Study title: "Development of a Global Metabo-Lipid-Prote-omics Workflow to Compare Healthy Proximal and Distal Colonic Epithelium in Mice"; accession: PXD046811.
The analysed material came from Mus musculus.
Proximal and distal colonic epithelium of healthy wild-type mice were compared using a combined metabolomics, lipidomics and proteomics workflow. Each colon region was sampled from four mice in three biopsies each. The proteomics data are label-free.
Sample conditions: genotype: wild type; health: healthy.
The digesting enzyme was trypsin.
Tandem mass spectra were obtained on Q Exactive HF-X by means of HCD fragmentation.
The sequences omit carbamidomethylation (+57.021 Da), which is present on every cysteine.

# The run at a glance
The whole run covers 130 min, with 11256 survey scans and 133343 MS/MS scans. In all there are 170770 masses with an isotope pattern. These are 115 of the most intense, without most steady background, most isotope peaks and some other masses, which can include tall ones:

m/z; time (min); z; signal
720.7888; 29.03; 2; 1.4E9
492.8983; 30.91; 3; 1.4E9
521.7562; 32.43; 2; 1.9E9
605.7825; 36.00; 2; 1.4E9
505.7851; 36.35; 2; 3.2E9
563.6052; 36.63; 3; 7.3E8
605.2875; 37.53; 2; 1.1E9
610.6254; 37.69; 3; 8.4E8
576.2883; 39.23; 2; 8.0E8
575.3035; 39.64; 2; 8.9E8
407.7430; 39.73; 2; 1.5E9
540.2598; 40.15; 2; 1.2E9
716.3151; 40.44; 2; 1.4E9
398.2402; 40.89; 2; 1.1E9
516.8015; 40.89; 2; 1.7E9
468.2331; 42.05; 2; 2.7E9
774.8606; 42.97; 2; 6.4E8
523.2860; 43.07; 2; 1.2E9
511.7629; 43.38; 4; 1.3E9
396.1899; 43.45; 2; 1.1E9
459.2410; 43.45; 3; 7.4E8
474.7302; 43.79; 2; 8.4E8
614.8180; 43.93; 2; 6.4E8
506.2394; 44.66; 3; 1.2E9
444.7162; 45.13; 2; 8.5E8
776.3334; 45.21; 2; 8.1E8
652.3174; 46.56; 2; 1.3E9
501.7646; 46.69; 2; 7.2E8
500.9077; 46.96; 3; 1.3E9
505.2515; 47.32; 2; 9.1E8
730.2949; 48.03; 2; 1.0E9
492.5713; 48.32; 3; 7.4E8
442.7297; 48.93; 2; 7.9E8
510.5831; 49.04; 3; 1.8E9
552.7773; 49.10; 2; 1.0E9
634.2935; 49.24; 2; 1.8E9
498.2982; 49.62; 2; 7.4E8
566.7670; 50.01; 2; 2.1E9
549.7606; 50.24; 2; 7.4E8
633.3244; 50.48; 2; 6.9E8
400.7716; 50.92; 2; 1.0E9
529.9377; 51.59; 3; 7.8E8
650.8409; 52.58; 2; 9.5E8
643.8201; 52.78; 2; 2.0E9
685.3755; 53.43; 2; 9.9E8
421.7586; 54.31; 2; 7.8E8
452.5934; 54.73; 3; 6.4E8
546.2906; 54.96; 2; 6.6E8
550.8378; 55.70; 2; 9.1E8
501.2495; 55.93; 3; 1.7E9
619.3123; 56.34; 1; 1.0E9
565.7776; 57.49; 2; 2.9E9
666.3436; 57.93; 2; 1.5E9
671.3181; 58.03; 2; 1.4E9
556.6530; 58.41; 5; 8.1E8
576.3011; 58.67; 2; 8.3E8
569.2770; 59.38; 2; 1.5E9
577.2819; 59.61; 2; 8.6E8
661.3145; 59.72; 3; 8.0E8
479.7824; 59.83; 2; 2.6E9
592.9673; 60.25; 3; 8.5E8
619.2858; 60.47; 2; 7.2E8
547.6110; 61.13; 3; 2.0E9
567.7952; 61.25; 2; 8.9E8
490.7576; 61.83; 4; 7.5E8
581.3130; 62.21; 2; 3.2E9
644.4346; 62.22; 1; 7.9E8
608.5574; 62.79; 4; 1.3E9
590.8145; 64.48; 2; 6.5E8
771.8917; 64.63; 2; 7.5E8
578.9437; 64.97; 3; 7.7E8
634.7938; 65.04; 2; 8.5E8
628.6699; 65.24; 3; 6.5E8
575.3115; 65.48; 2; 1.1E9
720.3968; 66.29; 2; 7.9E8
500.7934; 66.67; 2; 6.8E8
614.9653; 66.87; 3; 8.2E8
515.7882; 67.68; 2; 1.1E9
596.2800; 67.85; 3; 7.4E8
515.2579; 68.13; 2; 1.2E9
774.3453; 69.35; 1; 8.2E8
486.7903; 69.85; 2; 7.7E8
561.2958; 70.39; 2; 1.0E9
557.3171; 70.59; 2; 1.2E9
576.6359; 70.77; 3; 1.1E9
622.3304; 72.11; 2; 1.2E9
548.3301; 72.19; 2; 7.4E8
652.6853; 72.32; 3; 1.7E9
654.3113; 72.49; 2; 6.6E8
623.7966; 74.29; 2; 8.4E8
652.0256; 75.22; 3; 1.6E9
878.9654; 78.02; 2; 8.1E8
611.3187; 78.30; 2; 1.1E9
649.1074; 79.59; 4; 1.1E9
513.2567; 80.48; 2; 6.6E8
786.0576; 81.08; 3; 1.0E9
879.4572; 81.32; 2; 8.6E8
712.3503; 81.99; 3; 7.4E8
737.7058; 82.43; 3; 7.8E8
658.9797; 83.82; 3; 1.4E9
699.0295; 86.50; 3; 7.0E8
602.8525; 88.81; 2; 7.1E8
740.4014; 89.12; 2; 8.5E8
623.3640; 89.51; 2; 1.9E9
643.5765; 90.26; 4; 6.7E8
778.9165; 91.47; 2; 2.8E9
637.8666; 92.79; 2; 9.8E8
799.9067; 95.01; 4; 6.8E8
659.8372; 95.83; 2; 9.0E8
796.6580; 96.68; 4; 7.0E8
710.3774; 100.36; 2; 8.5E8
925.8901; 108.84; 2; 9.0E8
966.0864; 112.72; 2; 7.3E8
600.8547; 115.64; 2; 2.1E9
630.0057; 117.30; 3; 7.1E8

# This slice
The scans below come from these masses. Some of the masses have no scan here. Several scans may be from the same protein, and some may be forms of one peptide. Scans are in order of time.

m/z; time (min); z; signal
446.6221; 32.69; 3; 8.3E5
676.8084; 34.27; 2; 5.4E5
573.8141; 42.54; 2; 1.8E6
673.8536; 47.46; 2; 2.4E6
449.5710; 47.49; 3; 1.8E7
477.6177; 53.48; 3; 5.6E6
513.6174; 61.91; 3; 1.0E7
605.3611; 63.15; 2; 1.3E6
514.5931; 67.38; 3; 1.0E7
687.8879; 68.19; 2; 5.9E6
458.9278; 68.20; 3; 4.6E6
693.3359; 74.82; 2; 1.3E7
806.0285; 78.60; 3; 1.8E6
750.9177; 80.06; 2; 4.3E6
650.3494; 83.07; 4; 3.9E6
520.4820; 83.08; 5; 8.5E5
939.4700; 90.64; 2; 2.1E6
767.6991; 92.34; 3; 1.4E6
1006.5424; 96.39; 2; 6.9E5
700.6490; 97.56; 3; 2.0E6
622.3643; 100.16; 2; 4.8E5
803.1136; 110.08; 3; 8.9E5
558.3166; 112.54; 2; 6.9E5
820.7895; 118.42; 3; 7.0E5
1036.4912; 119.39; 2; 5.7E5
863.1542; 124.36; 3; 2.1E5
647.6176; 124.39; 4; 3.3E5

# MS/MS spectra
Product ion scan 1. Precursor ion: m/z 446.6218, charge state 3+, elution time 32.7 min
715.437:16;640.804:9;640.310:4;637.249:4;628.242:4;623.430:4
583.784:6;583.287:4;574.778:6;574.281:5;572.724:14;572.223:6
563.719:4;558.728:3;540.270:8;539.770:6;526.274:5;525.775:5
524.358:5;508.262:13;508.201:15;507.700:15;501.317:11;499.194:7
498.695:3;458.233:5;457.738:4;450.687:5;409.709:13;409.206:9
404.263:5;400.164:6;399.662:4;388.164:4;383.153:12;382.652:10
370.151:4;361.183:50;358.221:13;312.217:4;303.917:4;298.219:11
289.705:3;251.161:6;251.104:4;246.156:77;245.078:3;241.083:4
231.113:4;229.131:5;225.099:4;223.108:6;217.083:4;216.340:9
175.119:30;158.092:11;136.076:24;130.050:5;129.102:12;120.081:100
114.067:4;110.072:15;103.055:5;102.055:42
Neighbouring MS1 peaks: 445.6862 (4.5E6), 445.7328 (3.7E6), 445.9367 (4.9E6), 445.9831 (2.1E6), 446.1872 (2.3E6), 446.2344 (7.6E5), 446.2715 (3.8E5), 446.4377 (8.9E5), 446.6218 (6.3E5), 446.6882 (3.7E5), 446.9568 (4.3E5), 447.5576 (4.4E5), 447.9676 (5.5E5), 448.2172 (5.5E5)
Proposed peptide: IGKKPVAKMPLR (70%); else other (30%)
Source protein: Transforming acidic coiled-coil-containing protein 2 (Tacc2, Q9JJG0), if the peptide is right
Fragment annotation: y1 175.119; y6 715.437; y6++ 358.221; b5 524.358; b6 623.430; b6++ 312.217; y1-NH3 158.092

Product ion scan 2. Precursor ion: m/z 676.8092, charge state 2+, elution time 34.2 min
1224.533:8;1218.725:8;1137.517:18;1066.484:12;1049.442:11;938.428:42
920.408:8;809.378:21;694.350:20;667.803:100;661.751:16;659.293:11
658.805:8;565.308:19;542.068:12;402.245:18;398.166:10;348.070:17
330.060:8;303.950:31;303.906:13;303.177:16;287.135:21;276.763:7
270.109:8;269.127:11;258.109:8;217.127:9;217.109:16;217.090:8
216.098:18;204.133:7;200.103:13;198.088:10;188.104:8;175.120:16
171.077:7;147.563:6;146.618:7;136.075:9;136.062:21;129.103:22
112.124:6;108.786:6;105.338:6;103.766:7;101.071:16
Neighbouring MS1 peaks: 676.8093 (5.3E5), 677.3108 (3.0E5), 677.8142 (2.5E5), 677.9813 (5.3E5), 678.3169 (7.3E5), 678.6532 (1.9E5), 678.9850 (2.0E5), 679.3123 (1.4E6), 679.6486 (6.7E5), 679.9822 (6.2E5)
Proposed peptide: QSAQEDEYVQR (99%)
Source protein: Ral GTPase-activating protein subunit alpha-2 (Ralgapa2, A3KGS3)
Fragment annotation: y1 175.120; y2 303.177; y3 402.245; y4 565.308; y5 694.350; y6 809.378; y7 938.428; y8 1066.484; y9 1137.517; b2 216.098; b3 287.135; y7-H2O 920.408; y8-NH3 1049.442; b2-H2O 198.088; b3-H2O 269.127; b3-NH3 270.109; b4-NH3 398.166; a1 101.071; a2 188.104; parent-H2O++ 667.803; internal AQ 200.103; internal QE 258.109; Imm-Y 136.075

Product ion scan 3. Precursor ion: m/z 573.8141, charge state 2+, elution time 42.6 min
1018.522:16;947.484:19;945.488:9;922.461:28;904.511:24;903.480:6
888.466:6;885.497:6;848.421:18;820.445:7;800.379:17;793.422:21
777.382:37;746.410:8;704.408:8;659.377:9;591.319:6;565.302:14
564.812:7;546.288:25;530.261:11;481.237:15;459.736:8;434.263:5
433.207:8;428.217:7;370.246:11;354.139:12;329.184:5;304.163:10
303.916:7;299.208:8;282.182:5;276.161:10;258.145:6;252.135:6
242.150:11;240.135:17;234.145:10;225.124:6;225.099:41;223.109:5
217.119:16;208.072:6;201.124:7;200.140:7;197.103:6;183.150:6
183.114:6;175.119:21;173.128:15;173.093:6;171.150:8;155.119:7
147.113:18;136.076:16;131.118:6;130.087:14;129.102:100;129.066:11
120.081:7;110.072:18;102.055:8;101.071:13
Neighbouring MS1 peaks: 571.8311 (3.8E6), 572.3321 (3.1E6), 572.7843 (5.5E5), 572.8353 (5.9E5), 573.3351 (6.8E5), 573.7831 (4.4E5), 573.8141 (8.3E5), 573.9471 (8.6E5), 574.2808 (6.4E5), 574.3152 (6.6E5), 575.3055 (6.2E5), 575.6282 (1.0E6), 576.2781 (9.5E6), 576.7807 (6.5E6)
Proposed peptide: KAVAPMDSLSK (99%)
Source protein: Specifically androgen-regulated gene protein (Sarg, Q8BI29)
Fragment annotation: y1 147.113; y2 234.145; y4 434.263; y7 777.382; y8 848.421; y9 947.484; y10 1018.522; b2 200.140; b3 299.208; b4 370.246; y1-H2O 129.102; y1-NH3 130.087; y2-NH3 217.119; b2-NH3 183.114; b3-NH3 282.182; parent-H2O++ 564.812; parent-NH3++ 565.302; internal AVA 242.150

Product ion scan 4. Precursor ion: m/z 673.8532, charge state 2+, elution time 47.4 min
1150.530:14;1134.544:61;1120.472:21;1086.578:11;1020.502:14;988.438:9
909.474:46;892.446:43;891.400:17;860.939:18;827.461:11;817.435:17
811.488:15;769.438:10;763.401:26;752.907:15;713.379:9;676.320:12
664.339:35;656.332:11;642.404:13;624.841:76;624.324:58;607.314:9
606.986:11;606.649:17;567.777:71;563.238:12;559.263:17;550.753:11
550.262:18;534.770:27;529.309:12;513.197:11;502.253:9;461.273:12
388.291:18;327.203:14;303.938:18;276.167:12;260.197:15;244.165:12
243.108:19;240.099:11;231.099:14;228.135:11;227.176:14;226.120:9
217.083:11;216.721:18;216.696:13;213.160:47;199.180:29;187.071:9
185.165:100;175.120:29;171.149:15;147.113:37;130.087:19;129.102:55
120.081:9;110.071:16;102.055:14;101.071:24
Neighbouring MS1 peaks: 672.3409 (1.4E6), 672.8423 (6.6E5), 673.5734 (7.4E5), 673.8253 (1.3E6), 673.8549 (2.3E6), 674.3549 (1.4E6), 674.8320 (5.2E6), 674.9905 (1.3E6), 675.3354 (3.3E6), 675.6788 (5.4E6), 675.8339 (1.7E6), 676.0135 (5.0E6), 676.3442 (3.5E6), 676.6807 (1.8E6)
Proposed peptide: VLNQEEMDKIK (99%)
Source protein: Caspase-1 (Casp1, P29452)
Fragment annotation: y1 147.113; y2 260.197; y3 388.291; y6 763.401; y7 892.446; y8 1020.502; y9 1134.544; y9++ 567.777; y10++ 624.324; b2 213.160; b3 327.203; y1-H2O 129.102; y1-NH3 130.087; y9-NH3++ 559.263; a2 185.165; Imm-Q 101.071; Imm-E 102.055

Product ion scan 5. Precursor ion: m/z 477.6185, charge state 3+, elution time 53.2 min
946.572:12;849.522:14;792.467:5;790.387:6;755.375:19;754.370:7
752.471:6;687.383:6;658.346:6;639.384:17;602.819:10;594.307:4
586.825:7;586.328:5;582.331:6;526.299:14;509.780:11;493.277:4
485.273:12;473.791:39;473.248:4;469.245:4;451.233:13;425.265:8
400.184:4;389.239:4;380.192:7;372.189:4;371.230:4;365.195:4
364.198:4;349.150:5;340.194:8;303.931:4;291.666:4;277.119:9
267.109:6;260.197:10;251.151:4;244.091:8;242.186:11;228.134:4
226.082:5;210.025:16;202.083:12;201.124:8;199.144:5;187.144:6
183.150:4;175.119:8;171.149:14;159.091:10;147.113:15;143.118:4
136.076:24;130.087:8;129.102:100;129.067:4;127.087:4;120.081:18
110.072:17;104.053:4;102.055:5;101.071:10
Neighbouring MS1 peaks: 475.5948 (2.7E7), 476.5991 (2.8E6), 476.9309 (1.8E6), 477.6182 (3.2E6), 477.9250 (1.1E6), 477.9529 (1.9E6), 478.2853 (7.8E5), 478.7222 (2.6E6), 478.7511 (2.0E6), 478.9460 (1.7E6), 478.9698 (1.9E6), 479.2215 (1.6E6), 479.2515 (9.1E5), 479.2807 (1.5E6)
Proposed peptide: LKQDPPIIHELK (99%)
Source protein: DnaJ homolog subfamily B member 4 (Dnajb4, Q9D832)
Fragment annotation: y1 147.113; y2 260.197; y3 389.239; y4 526.299; y5 639.384; y6 752.471; y7 849.522; y7++ 425.265; y8 946.572; y8++ 473.791; b2 242.186; b4 485.273; b5 582.331; b5++ 291.666; b6++ 340.194; b7 792.467; b10++ 586.328; y1-H2O 129.102; y1-NH3 130.087; y3-H2O 371.230; y10-NH3++ 586.825; internal KQD 372.189; internal IHE 380.192; internal KQDP 469.245; internal IIHE 493.277; internal PPIIHE 687.383; Imm-Q 101.071; Imm-E 102.055; Imm-H 110.072

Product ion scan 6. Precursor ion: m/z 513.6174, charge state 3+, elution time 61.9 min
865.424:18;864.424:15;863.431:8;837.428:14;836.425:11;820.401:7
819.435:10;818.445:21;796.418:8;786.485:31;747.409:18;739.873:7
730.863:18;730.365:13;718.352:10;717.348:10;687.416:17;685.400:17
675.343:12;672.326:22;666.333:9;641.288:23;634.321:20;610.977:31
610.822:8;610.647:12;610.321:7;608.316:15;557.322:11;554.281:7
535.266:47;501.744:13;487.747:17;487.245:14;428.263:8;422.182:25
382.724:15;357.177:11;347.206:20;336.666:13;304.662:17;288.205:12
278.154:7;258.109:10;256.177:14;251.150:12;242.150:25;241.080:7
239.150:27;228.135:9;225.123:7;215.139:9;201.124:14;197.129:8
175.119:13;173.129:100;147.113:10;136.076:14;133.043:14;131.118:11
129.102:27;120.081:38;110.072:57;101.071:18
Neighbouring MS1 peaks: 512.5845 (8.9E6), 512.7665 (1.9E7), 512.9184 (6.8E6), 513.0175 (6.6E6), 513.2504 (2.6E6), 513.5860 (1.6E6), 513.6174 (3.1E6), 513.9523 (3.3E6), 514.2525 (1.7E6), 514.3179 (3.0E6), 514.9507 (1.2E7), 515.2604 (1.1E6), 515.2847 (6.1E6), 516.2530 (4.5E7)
Proposed peptide: LHKNDIAINELMK (99%)
Source protein: 26S proteasome non-ATPase regulatory subunit 7 (Psmd7, P26516)
Fragment annotation: y1 147.113; y2 278.154; y5 634.321; y6 747.409; y7 818.445; b2 251.150; b5 608.316; b5++ 304.662; y1-H2O 129.102; Imm-H 110.072
Probably mixed in: VRPGFCFHLCSR [z=3] - y1 175.119; b2 256.177; y3 422.182; y4 535.266; b5 557.322; y5 672.326; b6 717.348; b7 864.424

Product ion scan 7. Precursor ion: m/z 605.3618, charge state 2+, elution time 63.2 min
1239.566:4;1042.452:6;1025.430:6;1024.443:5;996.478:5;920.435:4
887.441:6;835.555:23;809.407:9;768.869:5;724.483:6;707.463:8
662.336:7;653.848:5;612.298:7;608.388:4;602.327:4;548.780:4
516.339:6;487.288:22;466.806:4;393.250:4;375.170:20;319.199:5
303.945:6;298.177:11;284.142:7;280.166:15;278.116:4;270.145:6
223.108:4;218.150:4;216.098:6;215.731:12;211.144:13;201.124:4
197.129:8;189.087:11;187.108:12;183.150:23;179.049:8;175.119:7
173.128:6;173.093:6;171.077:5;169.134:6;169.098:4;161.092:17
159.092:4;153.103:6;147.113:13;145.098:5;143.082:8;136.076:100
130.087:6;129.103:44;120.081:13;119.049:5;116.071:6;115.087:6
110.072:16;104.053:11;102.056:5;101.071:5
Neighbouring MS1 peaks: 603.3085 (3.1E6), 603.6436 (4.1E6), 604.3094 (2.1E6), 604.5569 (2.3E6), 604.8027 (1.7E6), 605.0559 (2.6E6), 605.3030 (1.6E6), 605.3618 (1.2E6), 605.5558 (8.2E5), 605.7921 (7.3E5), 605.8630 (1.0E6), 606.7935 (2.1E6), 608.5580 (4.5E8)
Proposed peptide: RGLPLAVKPVC (90%)
Source protein: Dihydropyrimidine dehydrogenase [NADP(+)] (Dpyd, Q8CHR6)
Fragment annotation: y1 179.049; y2 278.116; y3 375.170; y5 602.327; b6 608.388; b7 707.463; b8 835.555; b9++ 466.806; b10++ 516.339

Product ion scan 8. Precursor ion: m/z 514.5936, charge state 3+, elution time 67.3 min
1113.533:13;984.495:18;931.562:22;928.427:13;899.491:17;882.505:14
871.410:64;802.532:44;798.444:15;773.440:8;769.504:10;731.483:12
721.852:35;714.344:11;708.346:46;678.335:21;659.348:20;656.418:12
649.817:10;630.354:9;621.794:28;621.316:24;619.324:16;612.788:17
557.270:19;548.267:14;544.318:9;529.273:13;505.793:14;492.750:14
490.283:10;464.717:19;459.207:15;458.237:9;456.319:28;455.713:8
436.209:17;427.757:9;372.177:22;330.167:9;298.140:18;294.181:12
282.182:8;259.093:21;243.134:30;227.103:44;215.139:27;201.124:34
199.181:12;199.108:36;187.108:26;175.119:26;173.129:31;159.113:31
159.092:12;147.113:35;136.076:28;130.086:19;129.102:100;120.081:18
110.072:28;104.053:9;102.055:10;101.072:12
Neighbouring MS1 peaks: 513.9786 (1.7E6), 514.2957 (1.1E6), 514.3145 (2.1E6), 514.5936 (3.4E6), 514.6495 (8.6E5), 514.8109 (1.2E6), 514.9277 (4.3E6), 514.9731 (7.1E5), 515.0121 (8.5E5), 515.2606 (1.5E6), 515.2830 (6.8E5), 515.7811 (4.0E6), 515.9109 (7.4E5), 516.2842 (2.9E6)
Proposed peptide: VSLEEIYSGCTKR (99%)
Source protein: DnaJ homolog subfamily B member 4 (Dnajb4, Q9D832)
Fragment annotation: y1 175.119; y5 621.316; y6 708.346; y7 871.410; y7++ 436.209; y8 984.495; y8++ 492.750; y9 1113.533; y9++ 557.270; y10++ 621.794; y11++ 678.335; y12++ 721.852; b2 187.108; y9-H2O++ 548.267; y10-H2O++ 612.788; b3-H2O 282.182; a2 159.113; internal SLE 330.167; internal LEE 372.177; internal SLEE 459.207; Imm-E 102.055; Imm-Y 136.076

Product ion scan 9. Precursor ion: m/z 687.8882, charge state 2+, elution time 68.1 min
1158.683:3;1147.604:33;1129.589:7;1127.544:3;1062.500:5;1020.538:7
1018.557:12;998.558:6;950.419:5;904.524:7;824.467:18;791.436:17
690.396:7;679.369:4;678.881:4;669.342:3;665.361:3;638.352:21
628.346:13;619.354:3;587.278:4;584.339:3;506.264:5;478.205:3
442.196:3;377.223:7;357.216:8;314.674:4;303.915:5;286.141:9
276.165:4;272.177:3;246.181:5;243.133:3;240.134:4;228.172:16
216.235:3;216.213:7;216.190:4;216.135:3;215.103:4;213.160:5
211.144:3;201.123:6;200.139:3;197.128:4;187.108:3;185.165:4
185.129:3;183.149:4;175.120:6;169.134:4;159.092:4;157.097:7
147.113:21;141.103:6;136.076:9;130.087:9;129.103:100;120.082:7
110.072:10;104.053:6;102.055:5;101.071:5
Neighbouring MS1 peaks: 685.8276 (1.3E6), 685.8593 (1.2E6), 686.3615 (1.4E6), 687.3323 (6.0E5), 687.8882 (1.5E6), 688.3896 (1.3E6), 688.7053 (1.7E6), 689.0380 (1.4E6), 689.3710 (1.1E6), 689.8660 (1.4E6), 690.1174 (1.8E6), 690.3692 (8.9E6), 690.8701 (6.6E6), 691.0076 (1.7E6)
Proposed peptide: VKENLTALEMVK (99%)
Source protein: Caspase-1 (Casp1, P29452)
Fragment annotation: y1 147.113; y2 246.181; y3 377.223; y4 506.264; y5 619.354; y6 690.396; y7 791.436; y8 904.524; y9 1018.557; y10 1147.604; y11++ 638.352; b2 228.172; b3 357.216; b5 584.339; b9 998.558; b10 1129.589; y1-H2O 129.103; y1-NH3 130.087; b2-NH3 211.144; parent-H2O++ 678.881; parent-NH3++ 679.369; Imm-E 102.055; Imm-M 104.053

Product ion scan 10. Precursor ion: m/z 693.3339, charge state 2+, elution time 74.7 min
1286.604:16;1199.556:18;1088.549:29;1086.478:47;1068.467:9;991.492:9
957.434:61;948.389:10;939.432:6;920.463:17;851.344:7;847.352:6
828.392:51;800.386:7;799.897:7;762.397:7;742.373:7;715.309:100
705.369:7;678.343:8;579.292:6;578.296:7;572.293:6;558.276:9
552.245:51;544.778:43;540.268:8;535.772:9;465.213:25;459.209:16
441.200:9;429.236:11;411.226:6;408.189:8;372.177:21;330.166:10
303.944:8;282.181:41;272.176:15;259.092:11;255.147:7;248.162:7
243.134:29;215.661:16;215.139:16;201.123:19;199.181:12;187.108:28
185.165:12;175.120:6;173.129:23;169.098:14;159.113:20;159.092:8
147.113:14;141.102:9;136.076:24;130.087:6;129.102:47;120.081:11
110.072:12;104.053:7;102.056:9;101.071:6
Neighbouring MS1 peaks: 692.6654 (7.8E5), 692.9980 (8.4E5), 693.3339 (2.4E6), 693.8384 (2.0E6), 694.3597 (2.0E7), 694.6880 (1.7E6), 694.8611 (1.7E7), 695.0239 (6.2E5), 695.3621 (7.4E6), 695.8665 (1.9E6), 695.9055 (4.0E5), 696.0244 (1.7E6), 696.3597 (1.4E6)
Compared with scan 8, this peptide measures about 156.11 Da lighter. Recurring here: scan 8's b2. Shifted by that mass: scan 8's y5 to 465.213 (y4 here), y6 to 552.245 (y5 here), y7 to 715.309 (y6 here), y8 to 828.392 (y7 here), y9 to 957.434 (y8 here).
Proposed peptide: VSLEEIYSGCTK (99%)
Source protein: DnaJ homolog subfamily B member 4 (Dnajb4, Q9D832) (or a close relative)
Fragment annotation: y1 147.113; y2 248.162; y3 408.189; y4 465.213; y5 552.245; y6 715.309; y7 828.392; y8 957.434; y9 1086.478; y10 1199.556; y11 1286.604; b2 187.108; b4 429.236; b5 558.276; y1-H2O 129.102; y1-NH3 130.087; y8-H2O 939.432; y9-H2O 1068.467; b2-H2O 169.098; b3-H2O 282.181; b4-H2O 411.226; b5-H2O 540.268; a2 159.113; internal SL-CO 173.129; internal SL 201.123; internal LE-CO 215.139; internal LE 243.134; internal EE 259.092; internal SLE 330.166; internal LEE 372.177; internal SLEE 459.209; Imm-E 102.056; Imm-Y 136.076

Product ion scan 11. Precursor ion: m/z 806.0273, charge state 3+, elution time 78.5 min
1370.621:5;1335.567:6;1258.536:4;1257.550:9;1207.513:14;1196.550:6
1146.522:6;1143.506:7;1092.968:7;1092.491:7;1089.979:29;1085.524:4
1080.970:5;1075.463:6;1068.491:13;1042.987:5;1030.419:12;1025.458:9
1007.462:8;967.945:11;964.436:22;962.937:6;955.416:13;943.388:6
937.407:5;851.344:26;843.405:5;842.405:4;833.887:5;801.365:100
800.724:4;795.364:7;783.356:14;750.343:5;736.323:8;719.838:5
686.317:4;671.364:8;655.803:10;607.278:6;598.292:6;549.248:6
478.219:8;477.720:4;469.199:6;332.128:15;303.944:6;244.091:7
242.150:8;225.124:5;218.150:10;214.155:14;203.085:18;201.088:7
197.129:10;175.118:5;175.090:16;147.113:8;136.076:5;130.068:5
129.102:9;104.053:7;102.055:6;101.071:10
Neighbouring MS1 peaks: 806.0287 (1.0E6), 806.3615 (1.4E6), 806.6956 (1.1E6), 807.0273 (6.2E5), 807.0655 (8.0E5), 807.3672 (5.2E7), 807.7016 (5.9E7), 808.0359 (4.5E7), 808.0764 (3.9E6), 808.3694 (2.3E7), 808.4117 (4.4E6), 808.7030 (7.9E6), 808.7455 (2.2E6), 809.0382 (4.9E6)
Proposed peptide: MAEASGADALELNLSCPHGMGER (99%)
Source protein: Dihydropyrimidine dehydrogenase [NADP(+)] (Dpyd, Q8CHR6)
Fragment annotation: y1 175.118; y5 549.248; y6 686.317; y7 783.356; y8 943.388; y9 1030.419; y10 1143.506; y11 1257.550; y12 1370.621; y13++ 750.343; y15++ 842.405; y19++ 1007.462; y20++ 1042.987; b2 203.085; b3 332.128; b19++ 962.937; y15-NH3++ 833.887; y18-NH3++ 955.416; a2 175.090; internal GAD 244.091; Imm-E 102.055; Imm-M 104.053

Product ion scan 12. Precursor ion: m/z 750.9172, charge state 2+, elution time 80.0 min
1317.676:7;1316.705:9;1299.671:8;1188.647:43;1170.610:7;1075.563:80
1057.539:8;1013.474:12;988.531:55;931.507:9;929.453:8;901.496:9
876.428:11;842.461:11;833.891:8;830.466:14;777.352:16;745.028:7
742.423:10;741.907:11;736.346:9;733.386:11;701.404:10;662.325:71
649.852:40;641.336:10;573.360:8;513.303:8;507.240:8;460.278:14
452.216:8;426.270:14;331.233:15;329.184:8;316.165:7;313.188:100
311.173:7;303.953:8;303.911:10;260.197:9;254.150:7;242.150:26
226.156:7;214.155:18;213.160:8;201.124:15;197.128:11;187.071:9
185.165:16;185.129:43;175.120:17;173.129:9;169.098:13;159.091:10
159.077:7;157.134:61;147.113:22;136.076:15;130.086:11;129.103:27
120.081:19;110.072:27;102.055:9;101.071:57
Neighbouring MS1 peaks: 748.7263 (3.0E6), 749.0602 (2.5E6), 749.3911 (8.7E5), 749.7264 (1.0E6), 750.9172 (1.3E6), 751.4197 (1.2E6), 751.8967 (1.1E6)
Proposed peptide: AIQLSGTEQLEALK (99%)
Source protein: COP9 signalosome complex subunit 4 (Cops4, O88544)
Fragment annotation: y1 147.113; y2 260.197; y3 331.233; y4 460.278; y5 573.360; y7 830.466; y8 931.507; y9 988.531; y10 1075.563; y11 1188.647; y12 1316.705; b2 185.129; b3 313.188; b4 426.270; b5 513.303; b11 1170.610; y1-H2O 129.103; y1-NH3 130.086; y12-NH3 1299.671; y12-H2O++ 649.852; a2 157.134; parent-H2O++ 741.907; internal GT 159.077; internal LS-CO 173.129; internal LS 201.124; internal IQ-CO 214.155; internal IQ 242.150; internal QLS-H2O 311.173; internal QLS 329.184; Imm-Q 101.071; Imm-E 102.055

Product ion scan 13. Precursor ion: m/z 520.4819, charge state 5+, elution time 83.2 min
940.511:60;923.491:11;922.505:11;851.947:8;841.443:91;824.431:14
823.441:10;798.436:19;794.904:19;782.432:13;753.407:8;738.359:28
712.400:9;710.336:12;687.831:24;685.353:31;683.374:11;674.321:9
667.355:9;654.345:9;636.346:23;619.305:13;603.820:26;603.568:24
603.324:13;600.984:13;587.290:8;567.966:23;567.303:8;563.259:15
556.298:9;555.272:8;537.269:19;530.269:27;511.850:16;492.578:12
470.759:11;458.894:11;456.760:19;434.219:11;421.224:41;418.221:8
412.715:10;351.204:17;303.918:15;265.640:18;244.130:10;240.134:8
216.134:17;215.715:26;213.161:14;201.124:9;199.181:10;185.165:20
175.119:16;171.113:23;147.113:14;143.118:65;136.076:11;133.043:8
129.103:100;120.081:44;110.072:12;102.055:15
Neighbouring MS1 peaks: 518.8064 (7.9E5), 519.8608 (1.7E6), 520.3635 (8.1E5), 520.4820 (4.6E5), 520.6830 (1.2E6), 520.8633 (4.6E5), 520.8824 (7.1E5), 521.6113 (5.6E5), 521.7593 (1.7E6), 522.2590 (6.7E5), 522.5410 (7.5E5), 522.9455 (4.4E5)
Proposed peptide: GLQKEEIVLLTHGDSVDKVADGFK (99%)
Source protein: GMP synthase [glutamine-hydrolyzing] (Gmps, Q3THK7)
Fragment annotation: y1 147.113; y3 351.204; y5 537.269; y6 636.346; y12++ 619.305; y13++ 687.831; y13+++ 458.894; y14++ 738.359; y14+++ 492.578; y15++ 794.904; y15+++ 530.269; y16+++ 567.966; y17+++ 600.984; b2 171.113; b6 685.353; b7 798.436; y1-H2O 129.103; b16-NH3++ 851.947; a2 143.118; Imm-E 102.055; Imm-H 110.072; Imm-F 120.081

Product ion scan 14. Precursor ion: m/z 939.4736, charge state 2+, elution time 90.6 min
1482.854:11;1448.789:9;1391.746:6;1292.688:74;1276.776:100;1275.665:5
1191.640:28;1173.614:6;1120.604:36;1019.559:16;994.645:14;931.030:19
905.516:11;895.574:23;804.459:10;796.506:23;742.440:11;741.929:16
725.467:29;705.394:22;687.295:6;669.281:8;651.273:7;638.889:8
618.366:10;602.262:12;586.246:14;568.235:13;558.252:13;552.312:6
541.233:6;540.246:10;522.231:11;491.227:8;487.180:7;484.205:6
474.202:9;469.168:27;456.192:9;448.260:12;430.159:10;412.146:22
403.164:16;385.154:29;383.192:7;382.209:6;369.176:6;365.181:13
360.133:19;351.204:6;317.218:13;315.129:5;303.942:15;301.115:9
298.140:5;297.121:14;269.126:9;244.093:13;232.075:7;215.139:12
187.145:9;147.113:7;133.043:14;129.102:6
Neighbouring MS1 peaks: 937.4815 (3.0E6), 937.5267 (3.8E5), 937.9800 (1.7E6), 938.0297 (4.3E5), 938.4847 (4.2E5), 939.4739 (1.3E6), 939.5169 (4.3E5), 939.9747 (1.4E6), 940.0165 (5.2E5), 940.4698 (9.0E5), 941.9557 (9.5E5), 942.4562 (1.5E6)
Proposed peptide: EGGADGVTATNTVSGLMGLK (90%)
Source protein: Dihydropyrimidine dehydrogenase [NADP(+)] (Dpyd, Q8CHR6)
Fragment annotation: y1 147.113; y3 317.218; y4 448.260; y6 618.366; y7 705.394; y8 804.459; y9 905.516; y10 1019.559; y11 1120.604; y12 1191.640; y13 1292.688; y14 1391.746; y15 1448.789; b3 244.093; b4 315.129; b5 430.159; b6 487.180; b7 586.246; b8 687.295; y1-H2O 129.102; y13-NH3 1275.665; b4-H2O 297.121; b5-H2O 412.146; b6-H2O 469.168; b7-H2O 568.235; b8-H2O 669.281; a7 558.252; internal GGAD 301.115
Probably mixed in: ELCAQPGQVVAPGALLVR [z=2] - b3 403.164; b4 474.202; b5 602.262; y7 725.467; y8 796.506; y9 895.574; y10 994.645; y13 1276.776

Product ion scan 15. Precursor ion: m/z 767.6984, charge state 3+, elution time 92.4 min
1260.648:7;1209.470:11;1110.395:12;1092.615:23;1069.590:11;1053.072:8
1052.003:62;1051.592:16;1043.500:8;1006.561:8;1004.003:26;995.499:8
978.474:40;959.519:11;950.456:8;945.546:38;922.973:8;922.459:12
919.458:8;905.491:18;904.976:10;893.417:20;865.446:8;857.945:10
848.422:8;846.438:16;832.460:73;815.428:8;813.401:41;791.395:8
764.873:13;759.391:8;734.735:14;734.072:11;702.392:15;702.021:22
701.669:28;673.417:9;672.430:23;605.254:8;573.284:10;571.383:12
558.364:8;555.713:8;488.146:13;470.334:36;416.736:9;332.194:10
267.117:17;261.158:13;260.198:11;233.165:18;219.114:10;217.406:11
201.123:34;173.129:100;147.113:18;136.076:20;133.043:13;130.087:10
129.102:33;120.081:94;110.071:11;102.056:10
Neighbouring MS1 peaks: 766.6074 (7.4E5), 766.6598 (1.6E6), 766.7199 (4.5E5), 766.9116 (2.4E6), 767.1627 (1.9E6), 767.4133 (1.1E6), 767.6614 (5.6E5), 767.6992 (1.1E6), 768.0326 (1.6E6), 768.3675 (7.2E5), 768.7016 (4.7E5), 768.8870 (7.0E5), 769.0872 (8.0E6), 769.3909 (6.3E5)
Proposed peptide: EM(ox)NDMKDTEVFICTTPLLK (85%); else EMNDM(ox)KDTEVFICTTPLLK (10%)
Source protein: 5'(3')-deoxyribonucleotidase, cytosolic type (Nt5c, Q9JM14)
Fragment annotation (first sequence): y1 147.113; y2 260.198; y4 470.334; y5 571.383; y6 672.430; y7 832.460; y7++ 416.736; y8 945.546; y9 1092.615; b9++ 555.713; b10 1209.470; y1-H2O 129.102; y1-NH3 130.087; y7-NH3 815.428; y12-H2O++ 702.392; y17-H2O++ 1004.003; b4-H2O 488.146; a1 102.056; Imm-F 120.081; Imm-C(cam) 133.043

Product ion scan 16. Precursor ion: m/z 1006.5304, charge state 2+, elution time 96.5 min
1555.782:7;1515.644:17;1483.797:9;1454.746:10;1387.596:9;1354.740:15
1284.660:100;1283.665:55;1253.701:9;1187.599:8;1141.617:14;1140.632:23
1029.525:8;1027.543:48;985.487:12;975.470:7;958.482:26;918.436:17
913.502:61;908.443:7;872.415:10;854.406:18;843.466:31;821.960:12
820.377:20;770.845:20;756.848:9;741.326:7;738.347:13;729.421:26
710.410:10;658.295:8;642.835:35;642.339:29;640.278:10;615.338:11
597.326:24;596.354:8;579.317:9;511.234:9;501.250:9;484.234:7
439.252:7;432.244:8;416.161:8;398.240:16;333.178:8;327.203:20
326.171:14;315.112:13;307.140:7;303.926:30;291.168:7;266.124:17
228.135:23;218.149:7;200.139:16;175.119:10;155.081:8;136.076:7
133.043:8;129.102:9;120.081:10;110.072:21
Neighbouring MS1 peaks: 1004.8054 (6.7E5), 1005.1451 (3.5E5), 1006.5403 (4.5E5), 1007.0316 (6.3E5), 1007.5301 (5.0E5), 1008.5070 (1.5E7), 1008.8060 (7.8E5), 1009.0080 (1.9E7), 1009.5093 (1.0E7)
Proposed peptide: GPCTLETLINPSPSIVDAK (90%)
Source protein: Ral GTPase-activating protein subunit alpha-2 (Ralgapa2, A3KGS3)
Fragment annotation: y2 218.149; y3 333.178; y4 432.244; y7 729.421; y9 913.502; y10 1027.543; y11 1140.632; y12 1253.701; y13 1354.740; y14 1483.797; b2 155.081; b3 315.112; b4 416.161; b6 658.295; b8 872.415; b9 985.487; y1-H2O 129.102; y2-H2O 200.139; y6-NH3 615.338; b5-H2O 511.234; b6-H2O 640.278; b7-H2O 741.326; b8-H2O 854.406; Imm-C(cam) 133.043

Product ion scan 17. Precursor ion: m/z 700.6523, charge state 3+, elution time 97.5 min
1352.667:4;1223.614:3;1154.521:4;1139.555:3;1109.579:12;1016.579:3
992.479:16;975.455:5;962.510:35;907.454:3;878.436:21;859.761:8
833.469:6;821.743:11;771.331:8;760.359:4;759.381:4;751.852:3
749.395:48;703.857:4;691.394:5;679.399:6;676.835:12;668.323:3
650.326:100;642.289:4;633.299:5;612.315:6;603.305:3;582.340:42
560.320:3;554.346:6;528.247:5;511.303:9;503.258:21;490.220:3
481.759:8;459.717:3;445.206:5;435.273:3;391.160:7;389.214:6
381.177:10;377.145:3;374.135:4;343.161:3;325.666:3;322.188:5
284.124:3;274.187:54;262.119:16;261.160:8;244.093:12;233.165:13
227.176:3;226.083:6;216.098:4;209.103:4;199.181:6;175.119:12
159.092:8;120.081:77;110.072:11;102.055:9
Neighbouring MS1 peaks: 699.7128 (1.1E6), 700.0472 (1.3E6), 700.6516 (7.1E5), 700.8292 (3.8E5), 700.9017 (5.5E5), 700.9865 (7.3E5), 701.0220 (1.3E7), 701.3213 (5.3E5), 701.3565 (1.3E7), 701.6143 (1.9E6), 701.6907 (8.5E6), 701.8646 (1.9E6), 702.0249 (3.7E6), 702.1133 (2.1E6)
Proposed peptide: HMKEYAWSCDLEDIFR (90%)
Source protein: Caspase-1 (Casp1, P29452)
Fragment annotation: y1 175.119; y2 322.188; y3 435.273; y7 907.454; y9 1154.521; Imm-E 102.055; Imm-H 110.072; Imm-F 120.081; Imm-W 159.092

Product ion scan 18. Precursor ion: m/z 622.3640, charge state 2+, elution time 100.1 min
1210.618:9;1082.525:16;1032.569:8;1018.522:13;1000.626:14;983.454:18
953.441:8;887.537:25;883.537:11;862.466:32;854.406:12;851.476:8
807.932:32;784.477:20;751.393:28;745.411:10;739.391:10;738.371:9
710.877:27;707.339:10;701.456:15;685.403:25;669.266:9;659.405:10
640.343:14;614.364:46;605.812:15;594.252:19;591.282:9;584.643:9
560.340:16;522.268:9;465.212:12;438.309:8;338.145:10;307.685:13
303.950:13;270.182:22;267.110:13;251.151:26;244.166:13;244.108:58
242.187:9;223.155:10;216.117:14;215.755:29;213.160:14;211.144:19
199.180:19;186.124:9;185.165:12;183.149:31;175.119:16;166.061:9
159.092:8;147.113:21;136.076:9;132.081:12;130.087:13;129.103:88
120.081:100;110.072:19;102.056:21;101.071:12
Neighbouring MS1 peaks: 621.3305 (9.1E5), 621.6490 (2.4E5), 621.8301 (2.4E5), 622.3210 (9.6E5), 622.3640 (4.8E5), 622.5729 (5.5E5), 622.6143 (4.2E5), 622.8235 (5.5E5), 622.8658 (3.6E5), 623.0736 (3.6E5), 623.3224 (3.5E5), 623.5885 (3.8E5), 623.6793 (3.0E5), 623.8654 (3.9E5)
Proposed peptide: GWLWAEILKK (90%)
Source protein: THO complex subunit 6 homolog (Thoc6, Q5U4D9)
Fragment annotation: y1 147.113; y6 701.456; y7 887.537; y8 1000.626; b2 244.108; y1-H2O 129.103; y1-NH3 130.087; Imm-E 102.056; Imm-W 159.092

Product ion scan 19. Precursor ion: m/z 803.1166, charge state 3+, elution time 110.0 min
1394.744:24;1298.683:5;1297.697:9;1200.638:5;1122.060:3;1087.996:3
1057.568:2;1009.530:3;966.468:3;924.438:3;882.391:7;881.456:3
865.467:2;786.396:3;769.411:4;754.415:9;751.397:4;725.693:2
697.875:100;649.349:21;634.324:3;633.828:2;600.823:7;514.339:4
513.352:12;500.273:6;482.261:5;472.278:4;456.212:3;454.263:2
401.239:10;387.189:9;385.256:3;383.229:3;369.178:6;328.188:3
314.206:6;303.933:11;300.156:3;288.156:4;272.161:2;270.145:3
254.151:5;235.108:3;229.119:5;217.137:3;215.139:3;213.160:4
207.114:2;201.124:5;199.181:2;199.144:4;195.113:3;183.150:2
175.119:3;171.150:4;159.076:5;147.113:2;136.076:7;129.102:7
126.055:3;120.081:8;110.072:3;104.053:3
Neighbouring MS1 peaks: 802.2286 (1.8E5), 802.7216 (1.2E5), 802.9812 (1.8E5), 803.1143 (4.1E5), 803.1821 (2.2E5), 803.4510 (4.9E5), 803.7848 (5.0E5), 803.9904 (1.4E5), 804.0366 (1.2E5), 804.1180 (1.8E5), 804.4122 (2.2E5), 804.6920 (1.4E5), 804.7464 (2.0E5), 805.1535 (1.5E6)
Proposed peptide: GTLDLSTVLIPPPEAFQDIRPK (90%)
Source protein: Specifically androgen-regulated gene protein (Sarg, Q8BI29)
Fragment annotation: y1 147.113; y4 513.352; y10 1200.638; y10++ 600.823; y11 1297.697; y11++ 649.349; y12 1394.744; y12++ 697.875; y13++ 754.415; b2 159.076; b3 272.161; b4 387.189; b5 500.273; y1-H2O 129.102; b3-H2O 254.151; b4-H2O 369.178; b5-H2O 482.261; b8-H2O 769.411; a5 472.278; internal PP 195.113; internal LS 201.124; internal VL 213.160; internal TL 215.139; internal LD 229.119; internal STV-H2O 270.145; internal STV 288.156; internal TVL 314.206; internal LSTV 401.239; Imm-F 120.081

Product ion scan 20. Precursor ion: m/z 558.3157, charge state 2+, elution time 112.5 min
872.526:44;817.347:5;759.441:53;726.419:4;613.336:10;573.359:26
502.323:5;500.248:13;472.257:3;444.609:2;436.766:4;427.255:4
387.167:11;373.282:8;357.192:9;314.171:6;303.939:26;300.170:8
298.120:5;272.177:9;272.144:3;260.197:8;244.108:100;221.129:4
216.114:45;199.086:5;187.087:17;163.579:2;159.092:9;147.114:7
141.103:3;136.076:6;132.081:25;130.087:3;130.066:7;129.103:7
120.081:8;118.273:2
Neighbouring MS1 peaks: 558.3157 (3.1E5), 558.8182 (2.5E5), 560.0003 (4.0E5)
Relative to scan 18, the neutral mass is about 128.10 Da lighter. Recurring here: that scan's b2 and y1. Moved by the same mass: that scan's y6 to 573.359 (y5 here), y7 to 759.441 (y6 here), y8 to 872.526 (y7 here).
Proposed peptide: GWLWAEILK (99%)
Source protein: THO complex subunit 6 homolog (Thoc6, Q5U4D9)
Fragment annotation: y1 147.114; y2 260.197; y3 373.282; y4 502.323; y5 573.359; y6 759.441; y7 872.526; y7++ 436.766; b2 244.108; b3 357.192; y1-H2O 129.103; y1-NH3 130.087; a2 216.114; internal WL-CO 272.177; internal WL 300.170; internal AEI 314.171; internal WAE 387.167; internal AEIL 427.255; internal LWAE 500.248; Imm-W 159.092

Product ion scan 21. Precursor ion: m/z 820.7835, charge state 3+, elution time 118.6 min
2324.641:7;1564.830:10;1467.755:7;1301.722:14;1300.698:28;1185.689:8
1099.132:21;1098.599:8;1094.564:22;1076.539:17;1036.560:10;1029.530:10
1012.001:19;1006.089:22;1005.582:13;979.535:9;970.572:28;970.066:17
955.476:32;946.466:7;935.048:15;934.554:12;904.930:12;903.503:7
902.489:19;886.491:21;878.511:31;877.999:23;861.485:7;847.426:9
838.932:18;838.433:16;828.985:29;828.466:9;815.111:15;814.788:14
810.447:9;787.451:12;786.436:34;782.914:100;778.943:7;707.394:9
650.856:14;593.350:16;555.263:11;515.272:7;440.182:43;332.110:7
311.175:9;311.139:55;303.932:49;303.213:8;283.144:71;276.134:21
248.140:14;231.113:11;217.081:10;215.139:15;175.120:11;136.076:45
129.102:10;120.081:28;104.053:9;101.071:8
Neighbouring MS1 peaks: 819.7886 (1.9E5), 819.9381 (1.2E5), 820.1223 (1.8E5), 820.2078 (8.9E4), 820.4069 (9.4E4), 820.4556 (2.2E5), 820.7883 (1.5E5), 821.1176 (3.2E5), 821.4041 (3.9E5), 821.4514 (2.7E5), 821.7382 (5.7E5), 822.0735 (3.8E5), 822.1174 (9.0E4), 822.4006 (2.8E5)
Proposed peptide: QFINSVSIGTIN(deam)GLLDELLEKR (99%)
Source protein: Caspase-1 (Casp1, P29452)
Fragment annotation: y1 175.120; y2 303.213; y7 902.489; y10 1185.689; y10++ 593.350; y11 1300.698; y11++ 650.856; y12++ 707.394; y14++ 786.436; y16++ 886.491; y18++ 979.535; y19++ 1036.560; b2 276.134; b10-H2O 1029.530; a1 101.071; a2 248.140; parent-H2O+++ 814.788; parent-NH3+++ 815.111; Imm-F 120.081

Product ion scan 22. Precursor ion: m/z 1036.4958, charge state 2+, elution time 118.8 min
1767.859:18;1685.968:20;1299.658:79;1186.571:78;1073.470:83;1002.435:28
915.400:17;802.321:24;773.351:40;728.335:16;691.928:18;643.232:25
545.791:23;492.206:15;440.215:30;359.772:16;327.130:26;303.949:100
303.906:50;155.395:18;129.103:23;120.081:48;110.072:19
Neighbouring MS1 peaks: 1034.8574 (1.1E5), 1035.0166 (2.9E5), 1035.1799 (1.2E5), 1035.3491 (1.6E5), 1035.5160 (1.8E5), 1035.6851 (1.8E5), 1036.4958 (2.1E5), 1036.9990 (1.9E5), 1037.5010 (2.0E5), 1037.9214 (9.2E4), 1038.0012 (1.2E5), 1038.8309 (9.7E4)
Proposed peptide: ADFPDNILIASIMCSYNK (90%)
Source protein: Dihydropyrimidine dehydrogenase [NADP(+)] (Dpyd, Q8CHR6)
Fragment annotation: y6 802.321; y7 915.400; y8 1002.435; y9 1073.470; y10 1186.571; y11 1299.658; b7 773.351; y1-H2O 129.103; b6-NH3 643.232; internal PDN 327.130; internal PDNI 440.215; Imm-F 120.081

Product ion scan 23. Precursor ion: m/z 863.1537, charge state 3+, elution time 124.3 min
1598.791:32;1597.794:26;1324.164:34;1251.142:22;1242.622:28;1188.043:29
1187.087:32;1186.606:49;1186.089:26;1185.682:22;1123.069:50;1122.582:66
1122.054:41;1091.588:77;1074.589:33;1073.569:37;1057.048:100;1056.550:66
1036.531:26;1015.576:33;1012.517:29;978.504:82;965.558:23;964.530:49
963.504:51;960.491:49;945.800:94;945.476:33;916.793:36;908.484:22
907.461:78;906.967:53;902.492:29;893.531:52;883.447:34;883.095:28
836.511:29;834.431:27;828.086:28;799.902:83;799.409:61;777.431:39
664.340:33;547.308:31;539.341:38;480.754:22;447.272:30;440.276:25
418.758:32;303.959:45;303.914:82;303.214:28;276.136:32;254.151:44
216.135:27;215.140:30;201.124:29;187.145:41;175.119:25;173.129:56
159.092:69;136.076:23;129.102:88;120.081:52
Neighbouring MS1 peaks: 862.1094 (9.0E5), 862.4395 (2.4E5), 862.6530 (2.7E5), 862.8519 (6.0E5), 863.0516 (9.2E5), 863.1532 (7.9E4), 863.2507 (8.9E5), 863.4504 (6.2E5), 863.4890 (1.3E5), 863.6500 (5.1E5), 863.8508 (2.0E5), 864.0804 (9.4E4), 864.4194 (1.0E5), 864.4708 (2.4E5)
Against scan 21, this peptide measures about 127.11 Da heavier. Shared peaks include scan 21's y1, y2, y7 and y10.
Proposed peptide: KQFINSVSIGTINGLLDELLEKR (90%)
Source protein: Caspase-1 (Casp1, P29452)
Fragment annotation: y1 175.119; y2 303.214; y7 902.492; y8 1015.576; y10 1185.682; b10 1074.589; y14-NH3++ 777.431; Imm-F 120.081
Probably mixed in: KYSVWIGGSILASLSTFQQMWISKPEYDEAGPSIVHRK [z=5] - y3 440.276; y4 539.341; b5 664.340; y7 836.511; y8 893.531; b9 978.504; b10 1091.588; y14 1597.794

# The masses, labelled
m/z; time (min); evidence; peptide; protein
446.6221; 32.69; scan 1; IGKKPVAKMPLR (uncertain); Tacc2, if the peptide is right
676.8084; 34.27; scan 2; QSAQEDEYVQR; Ralgapa2
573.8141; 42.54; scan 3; KAVAPMDSLSK; Sarg
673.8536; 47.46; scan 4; VLNQEEMDKIK; Casp1
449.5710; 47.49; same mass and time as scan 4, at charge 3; VLNQEEMDKIK; Casp1
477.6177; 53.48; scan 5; LKQDPPIIHELK; Dnajb4
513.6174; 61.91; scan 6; LHKNDIAINELMK; Psmd7
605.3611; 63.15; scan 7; RGLPLAVKPVC; Dpyd
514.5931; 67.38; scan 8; VSLEEIYSGCTKR; Dnajb4
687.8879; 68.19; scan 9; VKENLTALEMVK; Casp1
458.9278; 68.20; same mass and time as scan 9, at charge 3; VKENLTALEMVK; Casp1
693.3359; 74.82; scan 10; VSLEEIYSGCTK; Dnajb4 (or a close relative)
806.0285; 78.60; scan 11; MAEASGADALELNLSCPHGMGER; Dpyd
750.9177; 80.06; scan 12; AIQLSGTEQLEALK; Cops4
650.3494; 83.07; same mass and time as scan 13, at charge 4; GLQKEEIVLLTHGDSVDKVADGFK; Gmps
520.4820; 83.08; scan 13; GLQKEEIVLLTHGDSVDKVADGFK; Gmps
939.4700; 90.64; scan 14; EGGADGVTATNTVSGLMGLK; Dpyd
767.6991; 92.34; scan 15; EM(ox)NDMKDTEVFICTTPLLK (site uncertain); Nt5c
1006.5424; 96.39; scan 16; GPCTLETLINPSPSIVDAK; Ralgapa2
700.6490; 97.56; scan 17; HMKEYAWSCDLEDIFR; Casp1
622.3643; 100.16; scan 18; GWLWAEILKK; Thoc6
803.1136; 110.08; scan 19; GTLDLSTVLIPPPEAFQDIRPK; Sarg
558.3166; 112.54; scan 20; GWLWAEILK; Thoc6
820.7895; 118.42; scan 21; QFINSVSIGTIN(deam)GLLDELLEKR; Casp1
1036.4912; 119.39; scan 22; ADFPDNILIASIMCSYNK; Dpyd
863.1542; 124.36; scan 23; KQFINSVSIGTINGLLDELLEKR; Casp1
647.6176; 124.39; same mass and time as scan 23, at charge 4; KQFINSVSIGTINGLLDELLEKR; Casp1

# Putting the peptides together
- Scans 2 and 16: 2 peptides of Ral GTPase-activating protein subunit alpha-2 (Ralgapa2, A3KGS3). These scans cover residues 167-185 and 1566-1576 of its 1872 residues.
- Scans 3 and 19: 2 peptides of Specifically androgen-regulated gene protein (Sarg, Q8BI29). These scans cover residues 190-211 and 415-425 of its 606 residues.
- Scans 4, 9, 17, 21 and 23: 5 peptides of Caspase-1 (Casp1, P29452). These scans cover residues 11-44, 201-212 and 354-369 of its 402 residues.
- Scans 5, 8 and 10: 3 peptides of DnaJ homolog subfamily B member 4 (Dnajb4, Q9D832). These scans cover residues 154-178 of its 337 residues. 1 of the peptides could also come from a close relative.
- Scans 7, 11, 14 and 22: 4 peptides of Dihydropyrimidine dehydrogenase [NADP(+)] (Dpyd, Q8CHR6). These scans cover residues 630-647, 656-678, 726-745 and 1015-1025 of its 1025 residues.
- Scans 18 and 20: 2 peptides of THO complex subunit 6 homolog (Thoc6, Q5U4D9). These scans cover residues 99-108 of its 341 residues.